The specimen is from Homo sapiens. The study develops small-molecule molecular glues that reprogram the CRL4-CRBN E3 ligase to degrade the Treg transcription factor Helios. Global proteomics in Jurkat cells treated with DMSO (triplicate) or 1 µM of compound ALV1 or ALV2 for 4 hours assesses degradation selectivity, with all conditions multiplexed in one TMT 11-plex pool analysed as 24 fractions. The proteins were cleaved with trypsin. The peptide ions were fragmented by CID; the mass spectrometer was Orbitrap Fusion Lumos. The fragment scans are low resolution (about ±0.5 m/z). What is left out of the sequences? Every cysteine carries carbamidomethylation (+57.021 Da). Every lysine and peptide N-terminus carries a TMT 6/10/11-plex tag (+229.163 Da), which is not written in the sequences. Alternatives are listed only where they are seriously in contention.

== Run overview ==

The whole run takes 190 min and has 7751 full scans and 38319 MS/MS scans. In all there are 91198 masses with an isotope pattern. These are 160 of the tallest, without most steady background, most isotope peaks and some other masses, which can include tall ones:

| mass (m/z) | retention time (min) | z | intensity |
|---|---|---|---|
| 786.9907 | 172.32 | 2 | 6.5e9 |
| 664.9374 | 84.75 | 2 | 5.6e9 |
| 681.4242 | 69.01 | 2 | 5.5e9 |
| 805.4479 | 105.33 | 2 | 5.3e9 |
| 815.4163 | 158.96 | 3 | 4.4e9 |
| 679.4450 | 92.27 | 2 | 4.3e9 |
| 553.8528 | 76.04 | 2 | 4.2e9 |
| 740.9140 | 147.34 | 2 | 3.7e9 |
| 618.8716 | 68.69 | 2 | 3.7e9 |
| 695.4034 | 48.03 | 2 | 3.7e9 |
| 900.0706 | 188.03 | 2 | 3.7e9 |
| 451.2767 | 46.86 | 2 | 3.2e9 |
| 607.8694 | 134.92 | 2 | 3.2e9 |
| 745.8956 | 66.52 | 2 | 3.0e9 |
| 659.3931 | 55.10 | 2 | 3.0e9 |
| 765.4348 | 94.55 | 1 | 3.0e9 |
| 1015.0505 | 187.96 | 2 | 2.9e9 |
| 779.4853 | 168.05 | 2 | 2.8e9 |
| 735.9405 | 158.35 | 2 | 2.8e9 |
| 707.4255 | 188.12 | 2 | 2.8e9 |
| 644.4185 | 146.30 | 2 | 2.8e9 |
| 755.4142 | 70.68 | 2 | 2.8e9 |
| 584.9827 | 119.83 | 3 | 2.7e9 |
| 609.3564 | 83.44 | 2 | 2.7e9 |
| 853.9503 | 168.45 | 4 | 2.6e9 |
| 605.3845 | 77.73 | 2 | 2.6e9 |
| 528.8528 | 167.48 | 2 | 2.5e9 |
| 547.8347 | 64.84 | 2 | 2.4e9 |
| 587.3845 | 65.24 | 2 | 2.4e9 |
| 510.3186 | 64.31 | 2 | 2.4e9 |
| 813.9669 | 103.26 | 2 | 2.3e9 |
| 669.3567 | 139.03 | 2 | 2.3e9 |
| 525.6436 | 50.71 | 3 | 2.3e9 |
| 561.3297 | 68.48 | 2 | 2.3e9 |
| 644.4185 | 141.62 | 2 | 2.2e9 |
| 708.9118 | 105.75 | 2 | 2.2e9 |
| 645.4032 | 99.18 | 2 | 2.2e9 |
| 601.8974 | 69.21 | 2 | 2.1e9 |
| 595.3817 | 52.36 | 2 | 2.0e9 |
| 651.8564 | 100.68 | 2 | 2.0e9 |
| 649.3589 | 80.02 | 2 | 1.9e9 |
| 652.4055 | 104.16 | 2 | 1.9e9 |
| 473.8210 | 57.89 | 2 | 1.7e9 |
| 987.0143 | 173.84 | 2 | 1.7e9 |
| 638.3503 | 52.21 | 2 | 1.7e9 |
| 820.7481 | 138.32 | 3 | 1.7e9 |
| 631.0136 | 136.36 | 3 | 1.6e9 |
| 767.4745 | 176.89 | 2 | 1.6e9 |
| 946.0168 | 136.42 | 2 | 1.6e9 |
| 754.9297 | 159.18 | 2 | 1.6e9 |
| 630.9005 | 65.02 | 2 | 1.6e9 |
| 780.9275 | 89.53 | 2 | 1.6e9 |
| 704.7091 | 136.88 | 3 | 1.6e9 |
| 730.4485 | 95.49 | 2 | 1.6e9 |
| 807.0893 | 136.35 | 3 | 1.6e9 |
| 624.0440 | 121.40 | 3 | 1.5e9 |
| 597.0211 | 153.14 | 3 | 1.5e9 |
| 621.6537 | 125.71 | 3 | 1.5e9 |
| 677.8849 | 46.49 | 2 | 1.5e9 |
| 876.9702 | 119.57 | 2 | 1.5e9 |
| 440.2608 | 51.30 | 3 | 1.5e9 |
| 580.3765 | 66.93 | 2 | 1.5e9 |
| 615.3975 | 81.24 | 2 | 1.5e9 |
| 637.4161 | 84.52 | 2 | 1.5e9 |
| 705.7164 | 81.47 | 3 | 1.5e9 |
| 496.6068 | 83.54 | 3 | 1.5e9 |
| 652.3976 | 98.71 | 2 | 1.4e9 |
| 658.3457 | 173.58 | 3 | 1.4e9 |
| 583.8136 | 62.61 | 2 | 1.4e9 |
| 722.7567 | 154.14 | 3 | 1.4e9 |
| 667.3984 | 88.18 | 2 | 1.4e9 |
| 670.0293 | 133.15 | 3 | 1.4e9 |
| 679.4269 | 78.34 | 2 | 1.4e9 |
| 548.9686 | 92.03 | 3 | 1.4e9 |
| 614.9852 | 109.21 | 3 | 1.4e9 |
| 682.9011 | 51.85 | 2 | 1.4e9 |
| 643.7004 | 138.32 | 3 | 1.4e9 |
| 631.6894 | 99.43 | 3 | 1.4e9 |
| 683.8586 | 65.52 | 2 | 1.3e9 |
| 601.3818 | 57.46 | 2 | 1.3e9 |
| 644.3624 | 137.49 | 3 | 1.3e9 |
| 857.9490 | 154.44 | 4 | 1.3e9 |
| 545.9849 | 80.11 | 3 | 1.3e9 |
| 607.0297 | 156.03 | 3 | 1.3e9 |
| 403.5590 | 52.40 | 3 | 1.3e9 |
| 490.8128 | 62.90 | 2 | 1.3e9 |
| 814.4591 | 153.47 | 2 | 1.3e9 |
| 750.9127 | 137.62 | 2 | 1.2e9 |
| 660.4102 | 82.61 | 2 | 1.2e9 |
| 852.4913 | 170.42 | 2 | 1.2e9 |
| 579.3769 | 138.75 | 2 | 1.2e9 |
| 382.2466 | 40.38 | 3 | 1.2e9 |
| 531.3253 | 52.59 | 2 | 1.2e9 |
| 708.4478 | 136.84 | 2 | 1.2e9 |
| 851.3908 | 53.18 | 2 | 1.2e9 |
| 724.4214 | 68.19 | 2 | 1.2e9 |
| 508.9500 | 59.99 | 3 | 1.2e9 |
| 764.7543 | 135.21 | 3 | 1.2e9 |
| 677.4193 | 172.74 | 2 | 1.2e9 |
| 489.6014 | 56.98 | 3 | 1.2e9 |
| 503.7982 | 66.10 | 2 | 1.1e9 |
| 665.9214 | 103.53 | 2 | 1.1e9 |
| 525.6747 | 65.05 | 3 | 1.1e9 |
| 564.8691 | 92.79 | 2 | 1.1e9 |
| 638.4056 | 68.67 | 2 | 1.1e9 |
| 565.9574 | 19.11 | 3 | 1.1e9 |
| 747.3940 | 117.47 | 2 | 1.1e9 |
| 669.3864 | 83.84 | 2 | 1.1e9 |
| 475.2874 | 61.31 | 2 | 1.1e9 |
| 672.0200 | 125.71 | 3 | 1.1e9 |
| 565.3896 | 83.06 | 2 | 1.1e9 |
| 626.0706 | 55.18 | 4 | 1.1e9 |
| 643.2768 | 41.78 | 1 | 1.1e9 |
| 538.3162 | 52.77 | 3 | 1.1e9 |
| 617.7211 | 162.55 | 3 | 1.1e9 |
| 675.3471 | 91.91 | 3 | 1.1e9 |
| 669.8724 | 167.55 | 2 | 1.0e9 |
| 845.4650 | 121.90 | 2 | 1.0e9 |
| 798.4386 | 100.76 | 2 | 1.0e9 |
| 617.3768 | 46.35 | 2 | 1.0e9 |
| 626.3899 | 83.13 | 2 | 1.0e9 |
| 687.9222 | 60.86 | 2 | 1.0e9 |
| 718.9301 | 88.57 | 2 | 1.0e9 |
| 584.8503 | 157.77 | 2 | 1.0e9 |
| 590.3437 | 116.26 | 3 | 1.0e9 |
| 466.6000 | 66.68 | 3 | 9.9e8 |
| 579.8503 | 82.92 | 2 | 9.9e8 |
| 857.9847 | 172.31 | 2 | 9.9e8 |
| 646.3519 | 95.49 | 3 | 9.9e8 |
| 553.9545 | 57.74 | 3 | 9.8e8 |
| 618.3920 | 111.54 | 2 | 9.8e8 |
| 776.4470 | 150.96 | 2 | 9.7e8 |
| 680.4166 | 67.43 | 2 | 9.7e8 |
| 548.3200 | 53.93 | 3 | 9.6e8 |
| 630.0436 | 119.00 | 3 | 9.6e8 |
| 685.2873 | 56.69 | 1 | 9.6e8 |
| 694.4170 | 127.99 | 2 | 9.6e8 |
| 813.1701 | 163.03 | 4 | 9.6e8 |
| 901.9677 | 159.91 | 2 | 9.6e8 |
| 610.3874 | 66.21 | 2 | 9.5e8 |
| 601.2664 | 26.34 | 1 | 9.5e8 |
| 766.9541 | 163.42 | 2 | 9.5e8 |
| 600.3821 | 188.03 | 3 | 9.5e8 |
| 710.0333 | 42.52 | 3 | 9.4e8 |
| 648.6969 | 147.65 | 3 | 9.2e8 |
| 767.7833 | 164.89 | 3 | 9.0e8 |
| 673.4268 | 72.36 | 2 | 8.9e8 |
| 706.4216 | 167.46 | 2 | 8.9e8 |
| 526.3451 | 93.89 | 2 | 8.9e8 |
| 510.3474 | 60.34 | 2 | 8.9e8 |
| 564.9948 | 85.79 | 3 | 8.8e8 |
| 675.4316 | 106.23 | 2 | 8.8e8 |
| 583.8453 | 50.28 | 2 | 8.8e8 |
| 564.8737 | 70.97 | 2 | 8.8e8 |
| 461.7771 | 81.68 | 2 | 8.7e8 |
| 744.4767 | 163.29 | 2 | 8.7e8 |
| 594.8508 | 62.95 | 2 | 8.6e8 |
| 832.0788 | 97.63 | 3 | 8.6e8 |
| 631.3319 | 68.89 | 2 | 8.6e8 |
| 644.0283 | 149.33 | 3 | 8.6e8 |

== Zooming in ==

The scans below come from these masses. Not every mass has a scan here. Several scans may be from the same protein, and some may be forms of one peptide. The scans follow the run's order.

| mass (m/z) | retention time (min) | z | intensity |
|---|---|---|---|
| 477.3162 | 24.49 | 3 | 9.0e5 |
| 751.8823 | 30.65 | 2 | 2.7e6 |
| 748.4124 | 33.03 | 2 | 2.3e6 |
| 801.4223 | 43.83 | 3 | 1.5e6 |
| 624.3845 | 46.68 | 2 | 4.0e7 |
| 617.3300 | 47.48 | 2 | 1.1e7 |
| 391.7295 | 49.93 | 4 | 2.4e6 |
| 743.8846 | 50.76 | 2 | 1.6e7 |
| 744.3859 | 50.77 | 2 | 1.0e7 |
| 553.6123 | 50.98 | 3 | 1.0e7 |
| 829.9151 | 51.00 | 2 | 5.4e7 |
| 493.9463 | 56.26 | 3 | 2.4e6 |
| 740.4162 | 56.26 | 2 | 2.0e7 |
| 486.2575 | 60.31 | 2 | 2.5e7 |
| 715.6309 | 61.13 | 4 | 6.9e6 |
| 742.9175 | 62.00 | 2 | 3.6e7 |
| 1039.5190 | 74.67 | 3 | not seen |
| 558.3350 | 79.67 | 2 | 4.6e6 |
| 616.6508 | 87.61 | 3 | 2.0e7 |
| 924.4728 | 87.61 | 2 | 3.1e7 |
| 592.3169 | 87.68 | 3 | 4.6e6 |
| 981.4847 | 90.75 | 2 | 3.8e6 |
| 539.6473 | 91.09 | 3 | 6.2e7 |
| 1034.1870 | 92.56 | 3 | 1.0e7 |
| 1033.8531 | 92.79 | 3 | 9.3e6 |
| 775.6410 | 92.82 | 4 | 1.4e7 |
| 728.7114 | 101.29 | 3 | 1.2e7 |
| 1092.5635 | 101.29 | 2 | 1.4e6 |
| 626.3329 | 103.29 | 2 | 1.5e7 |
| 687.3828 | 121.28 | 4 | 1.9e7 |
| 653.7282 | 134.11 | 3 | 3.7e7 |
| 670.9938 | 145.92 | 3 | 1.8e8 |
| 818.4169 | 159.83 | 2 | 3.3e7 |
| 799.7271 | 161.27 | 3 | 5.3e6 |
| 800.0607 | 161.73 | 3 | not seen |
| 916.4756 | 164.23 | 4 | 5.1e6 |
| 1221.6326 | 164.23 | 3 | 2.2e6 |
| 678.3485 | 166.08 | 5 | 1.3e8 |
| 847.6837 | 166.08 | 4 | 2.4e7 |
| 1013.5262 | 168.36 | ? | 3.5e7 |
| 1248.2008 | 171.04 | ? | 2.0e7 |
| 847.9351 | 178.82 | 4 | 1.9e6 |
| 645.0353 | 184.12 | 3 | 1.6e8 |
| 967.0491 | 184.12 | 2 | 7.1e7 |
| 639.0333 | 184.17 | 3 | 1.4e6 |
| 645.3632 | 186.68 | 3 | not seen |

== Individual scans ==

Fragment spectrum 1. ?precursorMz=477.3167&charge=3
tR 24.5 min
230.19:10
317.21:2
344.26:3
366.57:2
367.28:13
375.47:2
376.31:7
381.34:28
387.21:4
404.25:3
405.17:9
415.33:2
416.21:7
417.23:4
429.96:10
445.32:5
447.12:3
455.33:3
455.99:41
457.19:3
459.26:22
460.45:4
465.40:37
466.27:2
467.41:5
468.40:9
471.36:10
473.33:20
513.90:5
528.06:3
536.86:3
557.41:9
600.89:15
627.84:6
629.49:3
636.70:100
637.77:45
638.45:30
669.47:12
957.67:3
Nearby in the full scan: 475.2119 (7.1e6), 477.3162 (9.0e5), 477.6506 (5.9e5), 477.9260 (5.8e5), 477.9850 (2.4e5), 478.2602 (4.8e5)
Annotated peaks: b1 317.21; b3++ 381.34; b2 404.25; b4++ 429.96; y2-H2O 455.33; precursor-H2O+++ 471.36; y2 473.33; y5++ 513.90; b6++ 528.06; y6++ 557.41; y4 669.47; b5 957.67
Peptide: SSKPVPK - almost certain, 99%
Source protein: Ankyrin repeat and SAM domain-containing protein 1A (ANKS1A, Q92625) (or a close relative)

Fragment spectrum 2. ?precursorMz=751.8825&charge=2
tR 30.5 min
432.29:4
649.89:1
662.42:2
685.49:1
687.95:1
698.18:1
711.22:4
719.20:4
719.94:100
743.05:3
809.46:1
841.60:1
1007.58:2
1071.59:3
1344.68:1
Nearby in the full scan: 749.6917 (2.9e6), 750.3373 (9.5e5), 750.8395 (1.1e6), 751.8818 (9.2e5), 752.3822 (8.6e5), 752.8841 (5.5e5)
Annotated peaks: b2 432.29; b4 662.42; precursor-H2O++ 743.05; b5 809.46; y7 1071.59
Peptide: SDTEFGNM(ox)K - highly likely, 90%
Source protein: Ubiquitin carboxyl-terminal hydrolase 1 (USP1, O94782)

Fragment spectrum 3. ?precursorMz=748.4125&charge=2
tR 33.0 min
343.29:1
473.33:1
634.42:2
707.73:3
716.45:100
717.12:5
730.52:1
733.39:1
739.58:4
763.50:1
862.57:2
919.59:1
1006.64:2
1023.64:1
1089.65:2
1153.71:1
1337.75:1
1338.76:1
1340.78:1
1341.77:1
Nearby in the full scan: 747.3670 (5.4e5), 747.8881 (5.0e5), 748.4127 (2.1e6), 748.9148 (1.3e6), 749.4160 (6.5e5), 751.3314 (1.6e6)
Annotated peaks: b1 343.29; b5-NH3 716.45; precursor-H2O++ 739.58
Peptide: LM(ox)SGVENSGK - highly likely, 90%
Source protein: Activating signal cointegrator 1 (TRIP4, Q15650)

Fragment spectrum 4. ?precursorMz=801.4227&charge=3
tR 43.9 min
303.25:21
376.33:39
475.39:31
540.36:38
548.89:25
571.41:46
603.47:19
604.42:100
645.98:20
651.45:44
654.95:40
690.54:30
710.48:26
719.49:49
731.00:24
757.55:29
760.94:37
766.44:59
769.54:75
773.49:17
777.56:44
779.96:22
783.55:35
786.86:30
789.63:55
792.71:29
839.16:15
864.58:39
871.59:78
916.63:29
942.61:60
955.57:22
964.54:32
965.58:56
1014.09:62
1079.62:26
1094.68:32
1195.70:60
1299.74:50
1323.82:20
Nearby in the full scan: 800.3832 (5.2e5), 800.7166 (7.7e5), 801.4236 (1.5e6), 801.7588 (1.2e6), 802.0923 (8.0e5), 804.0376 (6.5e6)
Annotated peaks: y1 376.33; y2 475.39; b8++ 540.36; b3 571.41; y3 603.47; b9++ 604.42; b10-H2O++ 645.98; b10++ 654.95; y4 690.54; b11-H2O++ 710.48; b11++ 719.49; y11++ 731.00; y12-H2O++ 757.55; b12-H2O++ 760.94; y12++ 766.44; y5 777.56; y6 864.58; b6 871.59; y15++ 916.63; b7 942.61; b16-H2O++ 955.57; b16++ 964.54; y7 965.58; b17++ 1014.09; b8 1079.62; y8 1094.68; y9 1195.70; y10 1323.82
Peptide: ILDANDAHQTETSSSQVK - almost certain, 99%
Source protein: Signal recognition particle subunit SRP68 (SRP68, Q9UHB9)

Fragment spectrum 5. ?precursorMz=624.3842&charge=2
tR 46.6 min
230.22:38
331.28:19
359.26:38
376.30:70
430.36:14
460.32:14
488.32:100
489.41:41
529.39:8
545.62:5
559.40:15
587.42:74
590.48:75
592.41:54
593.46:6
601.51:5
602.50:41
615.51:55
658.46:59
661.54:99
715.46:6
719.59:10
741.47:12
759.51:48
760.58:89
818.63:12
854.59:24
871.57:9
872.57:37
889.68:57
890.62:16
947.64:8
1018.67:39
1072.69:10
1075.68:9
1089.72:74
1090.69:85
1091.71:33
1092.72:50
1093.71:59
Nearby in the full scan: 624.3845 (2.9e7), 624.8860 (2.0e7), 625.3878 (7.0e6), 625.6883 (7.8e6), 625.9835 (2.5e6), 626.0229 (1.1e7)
Annotated peaks: a1 331.28; b1 359.26; y1 376.30; a2 460.32; b2 488.32; a3 559.40; b3 587.42; y3 590.48; precursor-H2O++ 615.51; b4 658.46; y4 661.54; b5-H2O 741.47; b5 759.51; y5 760.58; b6-H2O 854.59; y6-H2O 871.57; b6 872.57; y6 889.68; y6 13C 890.62
Peptide: EEVATLK - almost certain, 99%
Source protein: Isoform 3 of Protein FAM76A (FAM76A, Q8TAV0-3) (or a close relative)

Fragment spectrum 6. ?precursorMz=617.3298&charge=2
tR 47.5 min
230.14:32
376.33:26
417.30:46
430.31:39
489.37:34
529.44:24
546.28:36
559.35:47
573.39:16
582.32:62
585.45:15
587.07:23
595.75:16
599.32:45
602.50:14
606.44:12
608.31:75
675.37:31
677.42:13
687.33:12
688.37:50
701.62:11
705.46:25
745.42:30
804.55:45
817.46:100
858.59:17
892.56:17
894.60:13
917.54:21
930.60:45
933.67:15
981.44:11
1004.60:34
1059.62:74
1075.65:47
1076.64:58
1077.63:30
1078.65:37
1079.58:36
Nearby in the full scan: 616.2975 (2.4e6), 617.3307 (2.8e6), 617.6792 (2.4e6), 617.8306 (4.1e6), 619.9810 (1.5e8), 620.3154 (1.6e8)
Annotated peaks: y3 417.30; b2 430.31; y4 546.28; b3 559.35; precursor-H2O++ 608.31; y5 675.37; b4 688.37; y6 804.55; b5 817.46; y7 917.54; b6 930.60; b7 1059.62
Peptide: SLEEELER - almost certain, 99%
Source protein: Gamma-tubulin complex component 6 (TUBGCP6, Q96RT7)

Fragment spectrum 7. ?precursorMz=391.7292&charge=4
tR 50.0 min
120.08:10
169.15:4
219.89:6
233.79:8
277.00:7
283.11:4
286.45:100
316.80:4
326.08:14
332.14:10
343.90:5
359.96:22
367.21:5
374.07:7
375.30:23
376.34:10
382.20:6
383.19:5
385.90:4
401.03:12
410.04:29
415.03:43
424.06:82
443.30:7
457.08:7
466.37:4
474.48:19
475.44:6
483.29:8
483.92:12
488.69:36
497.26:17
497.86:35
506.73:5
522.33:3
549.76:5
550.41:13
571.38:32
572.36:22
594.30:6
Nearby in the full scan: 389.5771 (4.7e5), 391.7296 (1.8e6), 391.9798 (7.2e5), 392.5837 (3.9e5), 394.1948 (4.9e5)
Annotated peaks: imm(F) 120.08; b2++ 233.79; b7+++ or y9-H2O+++ 332.14; y6++ 359.96; y3 375.30; b6-H2O++ 415.03; b6++ 424.06; b2 466.37; y4 474.48; y4 13C 475.44; b7++ or y9-H2O++ 497.26; y10++ 549.76; y5 571.38
Peptide: VHSVGHFPVSIR - almost certain, 98%
Source protein: SLAIN motif-containing protein 1 (SLAIN1, Q8ND83)

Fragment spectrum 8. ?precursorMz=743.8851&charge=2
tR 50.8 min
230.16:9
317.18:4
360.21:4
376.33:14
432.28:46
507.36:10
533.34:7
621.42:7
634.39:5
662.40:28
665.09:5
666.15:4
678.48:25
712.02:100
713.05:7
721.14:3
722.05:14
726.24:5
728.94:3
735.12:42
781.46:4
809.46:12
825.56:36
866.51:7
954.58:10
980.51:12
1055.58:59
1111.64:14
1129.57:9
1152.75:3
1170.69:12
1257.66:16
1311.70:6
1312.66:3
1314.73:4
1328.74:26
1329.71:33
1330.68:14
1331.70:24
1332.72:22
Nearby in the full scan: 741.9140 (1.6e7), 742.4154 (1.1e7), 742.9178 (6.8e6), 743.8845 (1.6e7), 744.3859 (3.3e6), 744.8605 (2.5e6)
Against scan 2, the neutral mass is about 15.99 Da lighter. The peaks in common include that scan's b2, b4 and b5. Shifted by that mass: that scan's y7 to 1055.58.
Annotated peaks: b1 317.18; y1 376.33; b2 432.28; y2 507.36; b3 533.34; y3 621.42; a4 634.39; b4 662.40; y4 678.48; precursor-H2O++ 735.12; a5 781.46; b5 809.46; y5 825.56; b6 866.51; y6 954.58; b7 980.51; y7 1055.58; b8 1111.64; y8-H2O 1152.75; y8 1170.69
Peptide: SDTEFGNMK - almost certain, 99%
Source protein: Ubiquitin carboxyl-terminal hydrolase 1 (USP1, O94782)

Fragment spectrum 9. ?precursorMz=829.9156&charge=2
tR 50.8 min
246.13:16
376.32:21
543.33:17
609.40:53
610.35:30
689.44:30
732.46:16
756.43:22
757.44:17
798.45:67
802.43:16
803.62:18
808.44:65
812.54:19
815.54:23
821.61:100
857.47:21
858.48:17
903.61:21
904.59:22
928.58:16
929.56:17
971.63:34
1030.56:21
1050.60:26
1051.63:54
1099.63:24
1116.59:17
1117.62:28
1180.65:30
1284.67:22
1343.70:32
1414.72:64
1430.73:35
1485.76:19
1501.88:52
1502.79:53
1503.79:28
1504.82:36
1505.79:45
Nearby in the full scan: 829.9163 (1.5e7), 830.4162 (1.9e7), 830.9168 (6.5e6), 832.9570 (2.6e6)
Annotated peaks: y2 246.13; y5 543.33; b3 609.40; b4 756.43; y8 802.43; b5 857.47; y9 903.61; b6 928.58; y10 1050.60; b8 1116.59; b10 1284.67
Peptide: SYEFTATSPAEAR - almost certain, 99%
Source protein: Src kinase-associated phosphoprotein 1 (SKAP1, Q86WV1)

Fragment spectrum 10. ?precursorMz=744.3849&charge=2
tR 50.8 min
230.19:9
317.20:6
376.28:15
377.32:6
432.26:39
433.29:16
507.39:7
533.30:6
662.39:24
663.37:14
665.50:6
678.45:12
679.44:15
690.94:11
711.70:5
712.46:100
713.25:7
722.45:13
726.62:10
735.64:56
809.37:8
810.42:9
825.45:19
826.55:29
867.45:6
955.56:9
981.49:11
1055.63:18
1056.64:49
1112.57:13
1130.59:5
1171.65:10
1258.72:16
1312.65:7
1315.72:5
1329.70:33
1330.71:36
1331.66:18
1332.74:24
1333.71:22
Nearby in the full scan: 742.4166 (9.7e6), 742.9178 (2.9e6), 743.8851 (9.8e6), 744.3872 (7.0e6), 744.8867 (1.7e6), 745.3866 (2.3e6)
Relative to scan 8, the neutral mass is about 1.00 Da heavier. Shared peaks include that scan's b1, b2, b3, b4, b5, y1 and y2.
Annotated peaks: b1 317.20; y1 376.28; b2 432.26; b2 13C 433.29; y2 507.39; b3 533.30; b4 662.39; y4 679.44; precursor-H2O++ 735.64; b5 809.37; y5 826.55; y6 955.56; b7 981.49; y7 1056.64; b8 1112.57; y8 1171.65
Peptide: SDTEFGN(deam)MK - more likely than not, 65%; alternatively SDTEFGNMK isolated at M+1 - less likely, 25%
Deamidation and a 13C precursor both add about 1 Da.
Source protein: Ubiquitin carboxyl-terminal hydrolase 1 (USP1, O94782)

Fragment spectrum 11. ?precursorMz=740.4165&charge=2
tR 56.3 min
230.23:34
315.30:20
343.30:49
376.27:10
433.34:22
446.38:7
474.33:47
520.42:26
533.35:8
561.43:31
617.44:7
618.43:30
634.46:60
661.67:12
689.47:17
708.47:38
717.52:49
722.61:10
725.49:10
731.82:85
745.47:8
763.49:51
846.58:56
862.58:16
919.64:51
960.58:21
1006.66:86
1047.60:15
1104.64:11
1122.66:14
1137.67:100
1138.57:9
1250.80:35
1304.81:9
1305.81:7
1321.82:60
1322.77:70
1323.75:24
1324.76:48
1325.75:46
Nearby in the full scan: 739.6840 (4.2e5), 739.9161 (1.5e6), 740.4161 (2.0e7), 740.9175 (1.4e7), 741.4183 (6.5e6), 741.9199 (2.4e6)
Annotated peaks: a1 315.30; b1 343.30; y1 376.27; y2 433.34; a2 446.38; b2 474.33; y3 520.42; a3 533.35; b3 561.43; y4-NH3 617.44; b4 618.43; y4 634.46; a5 689.47; b5 717.52; precursor-H2O++ 731.82; y5-H2O 745.47; y5 763.49; b6 846.58; y6 862.58; y7 919.64; b7 960.58; y8 1006.66; b8 1047.60; b9 1104.64; y9 1137.67; y9 13C 1138.57
Peptide: LMSGVENSGK - almost certain, 99%
Source protein: Activating signal cointegrator 1 (TRIP4, Q15650)

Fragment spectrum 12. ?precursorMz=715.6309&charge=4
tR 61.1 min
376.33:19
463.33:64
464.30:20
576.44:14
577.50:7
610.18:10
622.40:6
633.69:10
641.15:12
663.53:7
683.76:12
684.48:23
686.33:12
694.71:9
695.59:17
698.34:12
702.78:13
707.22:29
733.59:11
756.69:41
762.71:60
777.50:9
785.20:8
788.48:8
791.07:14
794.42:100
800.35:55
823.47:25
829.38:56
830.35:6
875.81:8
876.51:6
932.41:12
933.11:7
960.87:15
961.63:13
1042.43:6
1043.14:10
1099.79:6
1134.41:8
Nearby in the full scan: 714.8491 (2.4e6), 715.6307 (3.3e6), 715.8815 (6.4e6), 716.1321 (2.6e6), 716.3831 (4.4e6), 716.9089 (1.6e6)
Annotated peaks: y1 376.33; y2 463.33; y2 13C 464.30; y3 576.44; b9++ 610.18; y4 663.53; y5 777.50; b15++ 875.81; b16++ 932.41; b17++ 960.87; b18++ 1042.43; y18++ 1043.14
Peptide: HAHLSQTTLSGGQSDLGYNSLSK - highly likely, 90%
Source protein: C-myc promoter-binding protein (DENND4A, Q7Z401)

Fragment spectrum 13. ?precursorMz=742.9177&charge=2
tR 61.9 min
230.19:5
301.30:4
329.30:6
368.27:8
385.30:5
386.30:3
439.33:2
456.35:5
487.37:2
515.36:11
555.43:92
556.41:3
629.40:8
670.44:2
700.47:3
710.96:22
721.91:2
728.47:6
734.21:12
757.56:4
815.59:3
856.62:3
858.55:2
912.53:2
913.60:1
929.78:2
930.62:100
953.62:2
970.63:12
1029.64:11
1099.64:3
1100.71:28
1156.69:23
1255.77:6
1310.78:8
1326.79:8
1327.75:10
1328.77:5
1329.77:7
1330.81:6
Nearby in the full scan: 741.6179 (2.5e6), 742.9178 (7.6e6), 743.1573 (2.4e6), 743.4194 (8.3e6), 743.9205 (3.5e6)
Annotated peaks: a1 301.30; b1 329.30; b2-H2O or y3-NH3 368.27; y3 385.30; b2 386.30; y4-NH3 439.33; y4 456.35; a3 487.37; b3 515.36; y5 555.43; y5 13C 556.41; b4 629.40; y6 670.44; a5 700.47; b5 728.47; precursor-H2O++ 734.21; y7 757.56; b6 815.59; y8 856.62; b7-H2O 912.53; b7 930.62; y9-NH3 953.62; y9 970.63; b8 1029.64; y10 1099.64; b9 1100.71; y11 1156.69; b11 1310.78
Peptide: VGENVSDVAPIR - almost certain, 99%
Source protein: Gamma-tubulin complex component 6 (TUBGCP6, Q96RT7)

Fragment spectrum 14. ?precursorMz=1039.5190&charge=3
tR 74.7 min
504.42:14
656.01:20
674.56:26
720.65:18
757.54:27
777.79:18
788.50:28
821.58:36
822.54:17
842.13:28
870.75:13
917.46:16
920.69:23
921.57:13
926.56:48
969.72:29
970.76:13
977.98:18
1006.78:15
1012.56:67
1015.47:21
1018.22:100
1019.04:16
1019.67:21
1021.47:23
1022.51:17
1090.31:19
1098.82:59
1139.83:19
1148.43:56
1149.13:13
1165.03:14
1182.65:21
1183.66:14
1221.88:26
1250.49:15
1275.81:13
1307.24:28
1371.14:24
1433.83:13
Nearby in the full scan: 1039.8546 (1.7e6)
Annotated peaks: y2 504.42; b9++ 656.01; y4 674.56; b10++ 720.65; b5 788.50; y5 821.58; y5 13C 822.54; b6 917.46; y6 920.69; b15-H2O++ 969.72; b17-H2O++ 1090.31; b17++ 1098.82; b18-H2O++ 1139.83; b18++ 1148.43; y18++ 1165.03; b8 1182.65; b8 13C 1183.66; b20++ 1250.49; y9 1275.81; b21++ 1307.24; b22++ 1371.14; y11 1433.83
Peptide: LNESDEQHQEN(deam)EGTNQLVM(ox)GIQK - about even, 45%; alternatively LNESDEQHQENEGTNQLVM(ox)GIQK isolated at M+1 - less likely, 20%; alternatively LNESDEQ(deam)HQENEGTNQLVM(ox)GIQK - less likely, 15%; alternatively LNESDEQHQ(deam)ENEGTNQLVM(ox)GIQK - less likely, 15%
Deamidation and a 13C precursor both add about 1 Da.
Source protein: Transcription initiation factor TFIID subunit 7 (TAF7, Q15545)

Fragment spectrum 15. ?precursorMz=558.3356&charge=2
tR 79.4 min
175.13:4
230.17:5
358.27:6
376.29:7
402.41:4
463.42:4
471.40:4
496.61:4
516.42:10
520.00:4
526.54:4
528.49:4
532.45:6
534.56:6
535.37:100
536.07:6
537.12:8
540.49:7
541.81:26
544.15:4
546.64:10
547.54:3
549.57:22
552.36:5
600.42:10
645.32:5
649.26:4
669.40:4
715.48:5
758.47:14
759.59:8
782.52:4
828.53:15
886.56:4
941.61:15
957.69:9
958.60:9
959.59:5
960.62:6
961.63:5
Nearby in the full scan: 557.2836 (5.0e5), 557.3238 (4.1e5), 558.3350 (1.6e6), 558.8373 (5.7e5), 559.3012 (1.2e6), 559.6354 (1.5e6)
Annotated peaks: y1 175.13; b1 358.27; b2 471.40; precursor-H2O++ 549.57; b3-H2O 552.36; y5 645.32; y6 758.47; y6 13C 759.59; b5 828.53; b6 941.61
Peptide: QLVEEIR - less likely, 30%; alternatively GALEEVIR - less likely, 30%; alternatively QEIDILR - less likely, 15%
More than one sequence is compatible with the scan.

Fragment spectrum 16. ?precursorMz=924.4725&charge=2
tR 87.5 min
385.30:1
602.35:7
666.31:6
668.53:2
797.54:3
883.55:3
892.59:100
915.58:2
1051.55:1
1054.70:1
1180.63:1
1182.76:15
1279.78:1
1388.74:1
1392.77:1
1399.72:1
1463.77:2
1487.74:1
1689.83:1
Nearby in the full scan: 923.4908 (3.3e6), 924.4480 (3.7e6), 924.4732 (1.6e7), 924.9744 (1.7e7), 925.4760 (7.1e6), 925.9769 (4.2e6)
Annotated peaks: y3 385.30; b4 666.31; y6 668.53; y7 797.54; b9 1051.55; y10 1054.70; b10 1180.63; y12 1182.76; b12 1392.77; b13 1463.77
Peptide: SSM(ox)DGAGAEEVLAPLR - highly likely, 90%
Source protein: Glycine--tRNA ligase (GARS1, P41250)

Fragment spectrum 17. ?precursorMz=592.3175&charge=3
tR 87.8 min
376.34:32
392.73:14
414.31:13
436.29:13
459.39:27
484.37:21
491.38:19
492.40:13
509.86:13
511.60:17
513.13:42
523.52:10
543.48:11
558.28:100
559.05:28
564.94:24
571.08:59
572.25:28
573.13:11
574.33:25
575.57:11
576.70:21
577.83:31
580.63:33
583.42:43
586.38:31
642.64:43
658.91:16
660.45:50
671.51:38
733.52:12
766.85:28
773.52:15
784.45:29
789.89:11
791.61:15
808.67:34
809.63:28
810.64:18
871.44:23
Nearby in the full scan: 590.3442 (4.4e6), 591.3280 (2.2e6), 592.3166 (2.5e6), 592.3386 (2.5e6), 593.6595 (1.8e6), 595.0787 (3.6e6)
Annotated peaks: y6++ 392.73; y7++ 436.29; y3 459.39; b3 or y9++ 543.48; precursor-H2O+++ 586.38; b10++ 658.91; y11++ 660.45; b5-H2O 773.52; y6 784.45; b5 791.61; y7 871.44
Peptide: LLSM(ox)TLSPDLHM(ox)R - almost certain, 99%
Source protein: Tubulin-specific chaperone D (TBCD, Q9BTW9)

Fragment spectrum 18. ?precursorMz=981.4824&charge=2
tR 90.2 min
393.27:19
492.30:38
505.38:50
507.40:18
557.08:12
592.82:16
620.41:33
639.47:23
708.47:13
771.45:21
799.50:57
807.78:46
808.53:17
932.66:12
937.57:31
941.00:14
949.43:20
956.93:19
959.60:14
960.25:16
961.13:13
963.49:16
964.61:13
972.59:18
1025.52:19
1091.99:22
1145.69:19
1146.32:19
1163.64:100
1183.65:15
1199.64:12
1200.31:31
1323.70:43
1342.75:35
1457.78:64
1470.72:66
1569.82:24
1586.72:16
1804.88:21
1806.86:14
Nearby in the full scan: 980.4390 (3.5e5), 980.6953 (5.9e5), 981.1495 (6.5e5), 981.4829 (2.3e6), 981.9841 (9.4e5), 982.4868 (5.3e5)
Annotated peaks: b1 393.27; b2 492.30; y2 505.38; y3 620.41; b3 639.47; a4 771.45; b4 799.50; y6 937.57; precursor-H2O++ 972.59; b6 1025.52; y8-H2O 1145.69; y8 1163.64; a8 1199.64; y9 1323.70; b9 1342.75; b10 1457.78; y10 1470.72; y11 1569.82; b11 1586.72
Peptide: YVFCPETTDDEK - almost certain, 99%
Source protein: Rab5 GDP/GTP exchange factor (RABGEF1, Q9UJ41)

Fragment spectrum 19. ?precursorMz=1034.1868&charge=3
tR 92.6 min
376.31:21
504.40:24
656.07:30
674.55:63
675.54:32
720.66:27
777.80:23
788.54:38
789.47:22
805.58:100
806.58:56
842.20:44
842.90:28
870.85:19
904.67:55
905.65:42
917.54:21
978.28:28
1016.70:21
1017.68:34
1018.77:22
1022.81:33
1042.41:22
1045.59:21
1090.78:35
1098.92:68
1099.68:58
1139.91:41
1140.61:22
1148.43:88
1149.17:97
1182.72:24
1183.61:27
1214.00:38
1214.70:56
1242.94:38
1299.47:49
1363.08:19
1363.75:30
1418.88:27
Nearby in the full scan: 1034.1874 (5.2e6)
Annotated peaks: y1 376.31; y2 504.40; b9++ 656.07; y4 674.55; y4 13C 675.54; b10++ 720.66; b11++ 777.80; b5 788.54; b5 13C 789.47; y5 805.58; y5 13C 806.58; b13++ 870.85; y6 904.67; b6 917.54; b15++ 978.28; y7 1017.68; y7 13C 1018.77; b16++ 1042.41; b7 1045.59; b17++ 1098.92; b18++ or y18-H2O++ 1148.43; b8 1182.72; b19++ 1214.00; y19++ 1214.70; b20++ 1242.94; b21++ 1299.47; b22++ 1363.08
Peptide: LNESDEQHQEN(deam)EGTNQLVMGIQK - about even, 50%; alternatively LNESDEQHQ(deam)ENEGTNQLVMGIQK - less likely, 20%; alternatively LNESDEQHQENEGTN(deam)QLVMGIQK - less likely, 10%
Source protein: Transcription initiation factor TFIID subunit 7 (TAF7, Q15545)

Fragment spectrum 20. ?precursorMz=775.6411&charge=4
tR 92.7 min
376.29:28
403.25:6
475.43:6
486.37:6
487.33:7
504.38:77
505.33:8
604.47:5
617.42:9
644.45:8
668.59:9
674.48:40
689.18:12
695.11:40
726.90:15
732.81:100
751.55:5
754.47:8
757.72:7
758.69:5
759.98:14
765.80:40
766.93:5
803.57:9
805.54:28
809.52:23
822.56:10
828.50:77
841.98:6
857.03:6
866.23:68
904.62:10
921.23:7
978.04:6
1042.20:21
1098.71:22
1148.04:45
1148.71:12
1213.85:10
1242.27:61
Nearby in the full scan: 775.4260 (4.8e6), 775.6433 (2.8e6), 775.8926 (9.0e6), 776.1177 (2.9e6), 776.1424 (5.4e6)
Annotated peaks: y1 376.29; y5++ 403.25; y2-H2O 486.37; y2-NH3 487.33; y2 504.38; y2 13C 505.33; y3 617.42; y4 674.48; y5 805.54; b12++ 841.98; y6 904.62; b14++ 921.23; b15++ 978.04; b16++ 1042.20; b17++ 1098.71; b18++ 1148.04; b19++ 1213.85; b20++ 1242.27
Peptide: LNESDEQHQENEGTNQLVMGIQK - almost certain, 99%
Source protein: Transcription initiation factor TFIID subunit 7 (TAF7, Q15545)

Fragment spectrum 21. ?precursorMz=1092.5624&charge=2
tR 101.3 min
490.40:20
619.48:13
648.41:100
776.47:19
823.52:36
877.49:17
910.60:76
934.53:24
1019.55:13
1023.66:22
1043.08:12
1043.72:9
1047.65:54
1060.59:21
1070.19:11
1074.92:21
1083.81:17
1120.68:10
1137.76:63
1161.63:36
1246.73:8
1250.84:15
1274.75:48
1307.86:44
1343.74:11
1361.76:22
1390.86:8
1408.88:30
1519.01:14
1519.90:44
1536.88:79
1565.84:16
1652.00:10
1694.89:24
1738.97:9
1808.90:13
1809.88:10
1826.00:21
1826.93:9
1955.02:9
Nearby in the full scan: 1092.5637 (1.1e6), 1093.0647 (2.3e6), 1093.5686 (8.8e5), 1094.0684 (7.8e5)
Annotated peaks: y2 490.40; y3 619.48; b4 648.41; b5 776.47; y5 823.52; b6 877.49; y6 910.60; b7 934.53; y7 1023.66; b8 1047.65; precursor-H2O++ 1083.81; y8-NH3 1120.68; y8 1137.76; b9 1161.63; a10 1246.73; y9 1250.84; b10 1274.75; y10 1307.86; b11-H2O 1343.74; b11 1361.76; y11-H2O 1390.86; y11 1408.88; y12-NH3 1519.90; y12 1536.88; b13 1565.84; y13 1652.00; b14 1694.89; y14 1738.97; b15 1808.90; b15 13C 1809.88; y15 1826.00; y15 13C 1826.93
Peptide: ESSDQTGINISGFENK - almost certain, 99%
Source protein: Ubiquitin carboxyl-terminal hydrolase 1 (USP1, O94782)

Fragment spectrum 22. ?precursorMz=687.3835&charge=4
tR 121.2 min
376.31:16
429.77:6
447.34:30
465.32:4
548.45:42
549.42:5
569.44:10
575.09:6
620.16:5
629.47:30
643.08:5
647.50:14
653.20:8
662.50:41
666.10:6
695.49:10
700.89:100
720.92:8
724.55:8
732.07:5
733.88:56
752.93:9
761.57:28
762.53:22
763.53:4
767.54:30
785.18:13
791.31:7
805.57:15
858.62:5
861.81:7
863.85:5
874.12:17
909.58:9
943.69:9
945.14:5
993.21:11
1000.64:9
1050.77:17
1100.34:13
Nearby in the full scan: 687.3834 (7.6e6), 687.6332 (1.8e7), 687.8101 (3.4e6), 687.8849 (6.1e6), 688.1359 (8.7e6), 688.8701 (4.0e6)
Annotated peaks: y1 376.31; b6++ 429.77; y2 447.34; b7++ 465.32; y3 548.45; y3 13C 549.42; b9++ 569.44; y4-H2O or b15+++ 629.47; b10++ 643.08; y4 647.50; b16+++ 662.50; b5 695.49; b17+++ 700.89; b11++ 720.92; y11++ 732.07; b18+++ 733.88; y5 762.53; y5 13C 763.53; b19+++ 767.54; y12++ 805.57; b6 858.62; y13++ 874.12; y14++ 909.58; b15++ 943.69; y15++ 945.14; b16++ 993.21; b8 1000.64; b17++ 1050.77; b18++ 1100.34
Peptide: PGTPLYAAHFRPGQYVDVTAK - almost certain, 99%
Source protein: Large ribosomal subunit protein uL3m (MRPL3, P09001)

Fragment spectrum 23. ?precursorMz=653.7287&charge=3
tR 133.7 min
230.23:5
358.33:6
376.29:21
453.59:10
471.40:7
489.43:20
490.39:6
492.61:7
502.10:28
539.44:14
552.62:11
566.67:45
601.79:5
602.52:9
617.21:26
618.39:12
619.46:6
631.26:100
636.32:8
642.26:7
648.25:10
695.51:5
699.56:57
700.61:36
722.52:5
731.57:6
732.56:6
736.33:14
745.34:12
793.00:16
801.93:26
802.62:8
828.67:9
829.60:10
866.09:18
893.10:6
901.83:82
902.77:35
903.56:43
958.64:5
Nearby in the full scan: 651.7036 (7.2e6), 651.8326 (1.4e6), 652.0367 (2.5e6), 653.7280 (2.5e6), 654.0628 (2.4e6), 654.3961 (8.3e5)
Annotated peaks: y1 376.29; y2 489.43; y2 13C 490.39; b6++ 502.10; b7++ 566.67; y3 602.52; b8++ 631.26; y4 699.56; b4 731.57; y10++ 745.34; y11++ 801.93; y5 828.67
Peptide: QIFLRDEEPLLK - almost certain, 99%
Source protein: GRB2-related adapter protein (GRAP, Q13588)

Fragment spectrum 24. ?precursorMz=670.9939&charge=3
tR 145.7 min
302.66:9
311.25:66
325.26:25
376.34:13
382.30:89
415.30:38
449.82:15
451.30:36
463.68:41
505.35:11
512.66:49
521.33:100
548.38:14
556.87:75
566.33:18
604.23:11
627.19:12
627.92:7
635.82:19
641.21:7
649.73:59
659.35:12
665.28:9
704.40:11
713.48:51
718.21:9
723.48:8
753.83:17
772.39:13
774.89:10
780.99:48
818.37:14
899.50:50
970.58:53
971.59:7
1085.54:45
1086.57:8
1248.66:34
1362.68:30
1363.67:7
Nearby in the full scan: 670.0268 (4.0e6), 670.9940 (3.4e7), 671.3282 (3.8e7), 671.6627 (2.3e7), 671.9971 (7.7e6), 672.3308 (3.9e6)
Annotated peaks: b4++ 325.26; b5++ 382.30; b2 415.30; y3 451.30; b6++ 463.68; b7++ 521.33; b8++ 556.87; y4 566.33; b9++ 649.73; precursor-H2O+++ 665.28; y5 713.48; b10++ 723.48; b11++ 780.99; y6 899.50; y7 970.58; y7 13C 971.59; y8 1085.54; y8 13C 1086.57; y9 1248.66; y10 1362.68; y10 13C 1363.67
Peptide: ANPHNYDAWFDYLR - almost certain, 99%
Source protein: Crooked neck-like protein 1 (CRNKL1, Q9BZJ0)

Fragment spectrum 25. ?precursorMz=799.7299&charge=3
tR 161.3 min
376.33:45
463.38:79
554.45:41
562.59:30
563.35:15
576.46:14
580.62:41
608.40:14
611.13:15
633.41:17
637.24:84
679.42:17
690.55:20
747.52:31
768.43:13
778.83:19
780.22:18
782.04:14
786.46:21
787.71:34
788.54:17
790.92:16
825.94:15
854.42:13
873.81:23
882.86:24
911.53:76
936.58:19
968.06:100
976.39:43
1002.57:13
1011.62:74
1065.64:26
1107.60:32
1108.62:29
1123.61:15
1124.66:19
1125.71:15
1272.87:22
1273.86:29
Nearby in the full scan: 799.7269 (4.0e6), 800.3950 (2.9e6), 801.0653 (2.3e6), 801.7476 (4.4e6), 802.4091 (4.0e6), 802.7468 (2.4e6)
Annotated peaks: y1 376.33; y2 463.38; y3 576.46; b3 608.40; y4 633.41; b4 679.42; y5 690.55; y6 747.52; y12++ 787.71; b12++ 825.94; b13++ 854.42; b14++ 882.86; b15++ 911.53; b7 936.58; b16++ 968.06; b17-H2O++ 1002.57; b17++ 1011.62; b8 1065.64
Peptide: CFAASGLEFDCYGGGLSK - almost certain, 99%
Source protein: Ubiquitin carboxyl-terminal hydrolase 1 (USP1, O94782)

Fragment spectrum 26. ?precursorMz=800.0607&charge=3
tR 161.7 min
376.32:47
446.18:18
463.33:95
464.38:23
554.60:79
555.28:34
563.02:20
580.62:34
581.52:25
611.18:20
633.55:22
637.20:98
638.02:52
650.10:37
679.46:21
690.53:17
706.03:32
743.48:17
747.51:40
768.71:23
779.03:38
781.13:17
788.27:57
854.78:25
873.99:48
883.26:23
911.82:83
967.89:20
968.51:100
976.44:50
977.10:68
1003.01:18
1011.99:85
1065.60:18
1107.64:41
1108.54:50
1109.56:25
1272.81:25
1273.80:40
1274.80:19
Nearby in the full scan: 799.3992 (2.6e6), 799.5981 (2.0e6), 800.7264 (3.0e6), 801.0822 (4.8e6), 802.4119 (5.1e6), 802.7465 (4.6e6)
Annotated peaks: y1 376.32; y2-NH3 446.18; y2 463.33; y2 13C 464.38; y4 633.55; b4 679.46; y5 690.53; y6 747.51; y12++ 788.27; b13++ 854.78; b14-H2O++ 873.99; b14++ 883.26; b15++ 911.82; b16++ 967.89; b8 1065.60
Peptide: CFAASGLEFDCYGGGLSK isolated at M+1 - highly likely, 90%
Source protein: Ubiquitin carboxyl-terminal hydrolase 1 (USP1, O94782)

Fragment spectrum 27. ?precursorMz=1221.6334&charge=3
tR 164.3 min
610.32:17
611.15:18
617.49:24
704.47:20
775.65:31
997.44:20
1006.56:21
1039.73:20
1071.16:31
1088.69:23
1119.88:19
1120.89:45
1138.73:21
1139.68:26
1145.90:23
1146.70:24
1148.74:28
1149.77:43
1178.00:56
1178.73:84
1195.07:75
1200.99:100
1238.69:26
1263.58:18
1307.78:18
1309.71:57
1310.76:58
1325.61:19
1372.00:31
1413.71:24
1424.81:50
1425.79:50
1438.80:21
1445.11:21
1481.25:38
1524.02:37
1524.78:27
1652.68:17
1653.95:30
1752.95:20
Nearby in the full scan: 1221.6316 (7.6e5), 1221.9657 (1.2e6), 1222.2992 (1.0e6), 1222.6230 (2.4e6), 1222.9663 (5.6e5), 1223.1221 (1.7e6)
Annotated peaks: b10++ 610.32; y4 617.49; y5 704.47; y6 775.65; y9 1138.73; b9 1148.74; b20++ 1178.00; b22++ 1263.58; y11 1309.71; y11 13C 1310.76; y12 1424.81; y12 13C 1425.79; b25++ 1445.11; b27++ 1524.02
Peptide: LVSQTGPVHAPIFTM(ox)SVEVDGNSFEASGPSK - highly likely, 90%
Source protein: Interleukin enhancer-binding factor 3 (ILF3, Q12906)

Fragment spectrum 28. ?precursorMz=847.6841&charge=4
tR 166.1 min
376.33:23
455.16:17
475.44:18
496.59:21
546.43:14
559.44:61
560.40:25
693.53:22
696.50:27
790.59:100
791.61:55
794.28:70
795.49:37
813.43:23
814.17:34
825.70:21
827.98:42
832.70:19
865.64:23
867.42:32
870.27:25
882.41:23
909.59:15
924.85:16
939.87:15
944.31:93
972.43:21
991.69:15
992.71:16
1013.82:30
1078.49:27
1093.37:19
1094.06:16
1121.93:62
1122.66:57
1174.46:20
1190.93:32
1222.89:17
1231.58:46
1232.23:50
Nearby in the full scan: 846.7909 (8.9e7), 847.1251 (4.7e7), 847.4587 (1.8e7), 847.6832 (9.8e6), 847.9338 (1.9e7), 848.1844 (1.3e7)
Annotated peaks: y1 376.33; y2 475.44; y3 546.43; b3 559.44; b3 13C 560.40; y4 693.53; b4 696.50; y5 790.59; y5 13C 791.61; b12++ 813.43; y12++ 825.70; b13++ 870.27; y13++ 882.41; y6-H2O 909.59; y14++ 939.87; b7-H2O 991.69; y16++ 1093.37; y17++ 1121.93; b19++ 1231.58
Peptide: TLDHVLTHGCFDIFTTEEDHPFAVK - almost certain, 99%
Source protein: Tubulin-specific chaperone D (TBCD, Q9BTW9)

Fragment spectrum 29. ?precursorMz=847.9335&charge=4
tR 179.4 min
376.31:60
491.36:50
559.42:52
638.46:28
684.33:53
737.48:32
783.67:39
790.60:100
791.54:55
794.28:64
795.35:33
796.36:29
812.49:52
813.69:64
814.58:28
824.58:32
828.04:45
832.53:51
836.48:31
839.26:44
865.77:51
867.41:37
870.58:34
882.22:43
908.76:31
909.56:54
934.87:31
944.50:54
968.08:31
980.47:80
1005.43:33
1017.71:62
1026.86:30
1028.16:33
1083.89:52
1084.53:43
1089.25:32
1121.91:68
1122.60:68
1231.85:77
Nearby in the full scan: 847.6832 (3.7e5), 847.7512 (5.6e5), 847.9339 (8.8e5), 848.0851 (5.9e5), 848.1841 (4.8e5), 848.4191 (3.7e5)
Annotated peaks: y1 376.31; b3 559.42; y5 790.60; y5 13C 791.54; b12++ 813.69; y13++ 882.22; b6 908.76; y6-H2O 909.56; y17++ 1121.91
Peptide: TLDHVLTHGCFDIFTTEEDHPFAVK isolated at M+1 - more likely than not, 75%
Source protein: Tubulin-specific chaperone D (TBCD, Q9BTW9), if the peptide is right

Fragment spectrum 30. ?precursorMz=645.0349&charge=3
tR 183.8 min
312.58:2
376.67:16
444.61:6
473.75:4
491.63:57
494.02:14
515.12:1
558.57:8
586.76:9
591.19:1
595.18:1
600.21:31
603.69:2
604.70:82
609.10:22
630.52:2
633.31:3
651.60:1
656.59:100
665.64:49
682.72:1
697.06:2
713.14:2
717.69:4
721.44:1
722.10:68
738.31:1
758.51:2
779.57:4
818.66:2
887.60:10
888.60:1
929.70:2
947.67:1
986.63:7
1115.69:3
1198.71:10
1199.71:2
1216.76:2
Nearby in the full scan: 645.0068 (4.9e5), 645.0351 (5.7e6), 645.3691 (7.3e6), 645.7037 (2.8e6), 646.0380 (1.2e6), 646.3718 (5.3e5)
Annotated peaks: b6++ 444.61; y2 491.63; b7++ 494.02; b8++ 558.57; b9-H2O++ 600.21; y3 604.70; b9++ 609.10; b4 630.52; b10-H2O++ 656.59; b10++ 665.64; b11-H2O++ 713.14; y4 717.69; b11++ 722.10; b5 758.51; b12++ 779.57; y5 818.66; b6 887.60; b6 13C 888.60; y6 947.67; b7 986.63; b8 1115.69; b9-H2O 1198.71; b9 1216.76
Peptide: GLTEQEVETILDK - almost certain, 99%
Source protein: Cullin-3 (CUL3, Q13618)

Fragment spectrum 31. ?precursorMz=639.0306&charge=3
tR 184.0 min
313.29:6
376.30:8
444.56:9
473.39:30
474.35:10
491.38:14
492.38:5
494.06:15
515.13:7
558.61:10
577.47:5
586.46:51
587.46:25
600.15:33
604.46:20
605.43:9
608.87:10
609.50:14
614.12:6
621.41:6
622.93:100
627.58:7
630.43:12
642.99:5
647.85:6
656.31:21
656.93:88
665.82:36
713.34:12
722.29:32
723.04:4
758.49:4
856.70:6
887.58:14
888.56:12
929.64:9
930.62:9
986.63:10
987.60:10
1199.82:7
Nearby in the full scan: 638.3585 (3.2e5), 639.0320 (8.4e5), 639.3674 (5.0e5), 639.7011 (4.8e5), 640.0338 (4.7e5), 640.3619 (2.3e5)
Annotated peaks: nothing assigned
Peptide: unidentified

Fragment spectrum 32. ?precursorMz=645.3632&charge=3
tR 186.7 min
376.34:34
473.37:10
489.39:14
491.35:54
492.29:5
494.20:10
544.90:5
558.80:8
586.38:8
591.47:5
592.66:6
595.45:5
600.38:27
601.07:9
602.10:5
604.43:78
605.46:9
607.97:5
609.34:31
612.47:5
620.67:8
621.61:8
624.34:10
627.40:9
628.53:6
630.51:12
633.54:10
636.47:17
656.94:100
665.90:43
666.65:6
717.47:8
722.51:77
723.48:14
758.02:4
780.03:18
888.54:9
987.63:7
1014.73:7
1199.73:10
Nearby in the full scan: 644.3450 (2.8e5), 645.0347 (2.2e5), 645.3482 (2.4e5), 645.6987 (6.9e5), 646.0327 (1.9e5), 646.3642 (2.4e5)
Against scan 30, this peptide measures about 0.98 Da heavier. Recurring here: that scan's b8++, b9++, b10++, b11++, b12++, y2, y3 and y4.
Annotated peaks: y1 376.34; a3 or y2-H2O 473.37; y2 491.35; y2 13C 492.29; b7++ 494.20; b8++ 558.80; y3-H2O 586.38; b9-H2O++ 600.38; y3 604.43; y3 13C 605.46; b9++ 609.34; b4-H2O 612.47; b4 630.51; b10-H2O++ 656.94; b10++ 665.90; y4 717.47; b11++ 722.51; b12++ 780.03; b6 888.54; b7 987.63; b9-H2O 1199.73
Peptide: GLTEQ(deam)EVETILDK - highly likely, 95%
Source protein: Cullin-3 (CUL3, Q13618)

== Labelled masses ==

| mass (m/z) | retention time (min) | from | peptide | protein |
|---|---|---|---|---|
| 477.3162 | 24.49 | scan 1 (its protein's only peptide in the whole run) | SSKPVPK | ANKS1A (or a close relative) (rests on one peptide) |
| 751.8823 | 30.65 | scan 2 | SDTEFGNM(ox)K | USP1 |
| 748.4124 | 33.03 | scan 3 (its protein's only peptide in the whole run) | LM(ox)SGVENSGK | TRIP4 (rests on one peptide) |
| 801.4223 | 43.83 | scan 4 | ILDANDAHQTETSSSQVK | SRP68 |
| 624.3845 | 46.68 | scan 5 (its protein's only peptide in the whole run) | EEVATLK | FAM76A (or a close relative) (rests on one peptide) |
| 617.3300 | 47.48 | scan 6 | SLEEELER | TUBGCP6 |
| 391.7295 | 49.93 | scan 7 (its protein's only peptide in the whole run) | VHSVGHFPVSIR | SLAIN1 (rests on one peptide) |
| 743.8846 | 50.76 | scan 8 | SDTEFGNMK | USP1 |
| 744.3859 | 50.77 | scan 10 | SDTEFGN(deam)MK (uncertain) | USP1 |
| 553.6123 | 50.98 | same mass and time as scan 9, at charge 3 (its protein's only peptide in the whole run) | SYEFTATSPAEAR | SKAP1 (rests on one peptide) |
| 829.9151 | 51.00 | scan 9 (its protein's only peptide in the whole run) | SYEFTATSPAEAR | SKAP1 (rests on one peptide) |
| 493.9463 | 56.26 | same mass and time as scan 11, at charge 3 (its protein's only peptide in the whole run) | LMSGVENSGK | TRIP4 (rests on one peptide) |
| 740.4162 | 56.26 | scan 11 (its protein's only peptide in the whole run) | LMSGVENSGK | TRIP4 (rests on one peptide) |
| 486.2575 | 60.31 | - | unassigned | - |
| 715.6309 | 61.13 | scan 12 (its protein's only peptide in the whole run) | HAHLSQTTLSGGQSDLGYNSLSK | DENND4A (rests on one peptide) |
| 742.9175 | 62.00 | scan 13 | VGENVSDVAPIR | TUBGCP6 |
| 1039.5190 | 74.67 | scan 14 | LNESDEQHQEN(deam)EGTNQLVM(ox)GIQK (uncertain) | TAF7 |
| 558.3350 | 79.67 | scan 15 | QLVEEIR (only a guess) | - |
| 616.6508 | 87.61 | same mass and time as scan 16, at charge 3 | SSM(ox)DGAGAEEVLAPLR | GARS1 |
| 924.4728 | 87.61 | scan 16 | SSM(ox)DGAGAEEVLAPLR | GARS1 |
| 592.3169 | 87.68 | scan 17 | LLSM(ox)TLSPDLHM(ox)R | TBCD |
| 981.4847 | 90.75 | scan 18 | YVFCPETTDDEK | RABGEF1 |
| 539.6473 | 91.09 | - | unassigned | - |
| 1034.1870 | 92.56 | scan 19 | LNESDEQHQEN(deam)EGTNQLVMGIQK (uncertain) | TAF7 |
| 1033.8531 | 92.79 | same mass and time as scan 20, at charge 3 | LNESDEQHQENEGTNQLVMGIQK | TAF7 |
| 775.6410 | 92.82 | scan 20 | LNESDEQHQENEGTNQLVMGIQK | TAF7 |
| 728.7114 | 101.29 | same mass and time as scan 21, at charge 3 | ESSDQTGINISGFENK | USP1 |
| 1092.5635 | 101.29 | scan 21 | ESSDQTGINISGFENK | USP1 |
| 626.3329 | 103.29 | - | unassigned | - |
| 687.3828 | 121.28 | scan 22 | PGTPLYAAHFRPGQYVDVTAK | MRPL3 |
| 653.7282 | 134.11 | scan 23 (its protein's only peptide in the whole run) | QIFLRDEEPLLK | GRAP (rests on one peptide) |
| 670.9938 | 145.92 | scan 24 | ANPHNYDAWFDYLR | CRNKL1 |
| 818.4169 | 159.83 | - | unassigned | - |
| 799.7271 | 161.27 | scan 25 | CFAASGLEFDCYGGGLSK | USP1 |
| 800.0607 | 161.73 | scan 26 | CFAASGLEFDCYGGGLSK isolated at M+1 | USP1 |
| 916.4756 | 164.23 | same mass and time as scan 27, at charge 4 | LVSQTGPVHAPIFTM(ox)SVEVDGNSFEASGPSK | ILF3 |
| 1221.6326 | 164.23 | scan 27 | LVSQTGPVHAPIFTM(ox)SVEVDGNSFEASGPSK | ILF3 |
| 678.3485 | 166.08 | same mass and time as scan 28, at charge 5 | TLDHVLTHGCFDIFTTEEDHPFAVK | TBCD |
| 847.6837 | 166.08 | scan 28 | TLDHVLTHGCFDIFTTEEDHPFAVK | TBCD |
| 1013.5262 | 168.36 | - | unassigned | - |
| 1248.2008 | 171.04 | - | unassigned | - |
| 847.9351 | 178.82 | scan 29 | TLDHVLTHGCFDIFTTEEDHPFAVK isolated at M+1 (uncertain) | TBCD, if the peptide is right |
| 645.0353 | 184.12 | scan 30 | GLTEQEVETILDK | CUL3 |
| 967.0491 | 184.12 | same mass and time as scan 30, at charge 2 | GLTEQEVETILDK | CUL3 |
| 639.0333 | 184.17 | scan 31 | unassigned | - |
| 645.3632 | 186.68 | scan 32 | GLTEQ(deam)EVETILDK | CUL3 |

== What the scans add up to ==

- Scans 2, 8, 10, 21, 25 and 26: 3 peptides of Ubiquitin carboxyl-terminal hydrolase 1 (USP1, O94782). These scans cover residues 273-281, 534-551 and 717-732 of its 785 residues.
- Scans 6 and 13: 2 peptides of Gamma-tubulin complex component 6 (TUBGCP6, Q96RT7). These scans cover residues 747-754 and 1225-1236 of its 1819 residues.
- Scans 17 and 28: 2 peptides of Tubulin-specific chaperone D (TBCD, Q9BTW9). These scans cover residues 606-618 and 1046-1070 of its 1192 residues. Scan 29 may belong here too.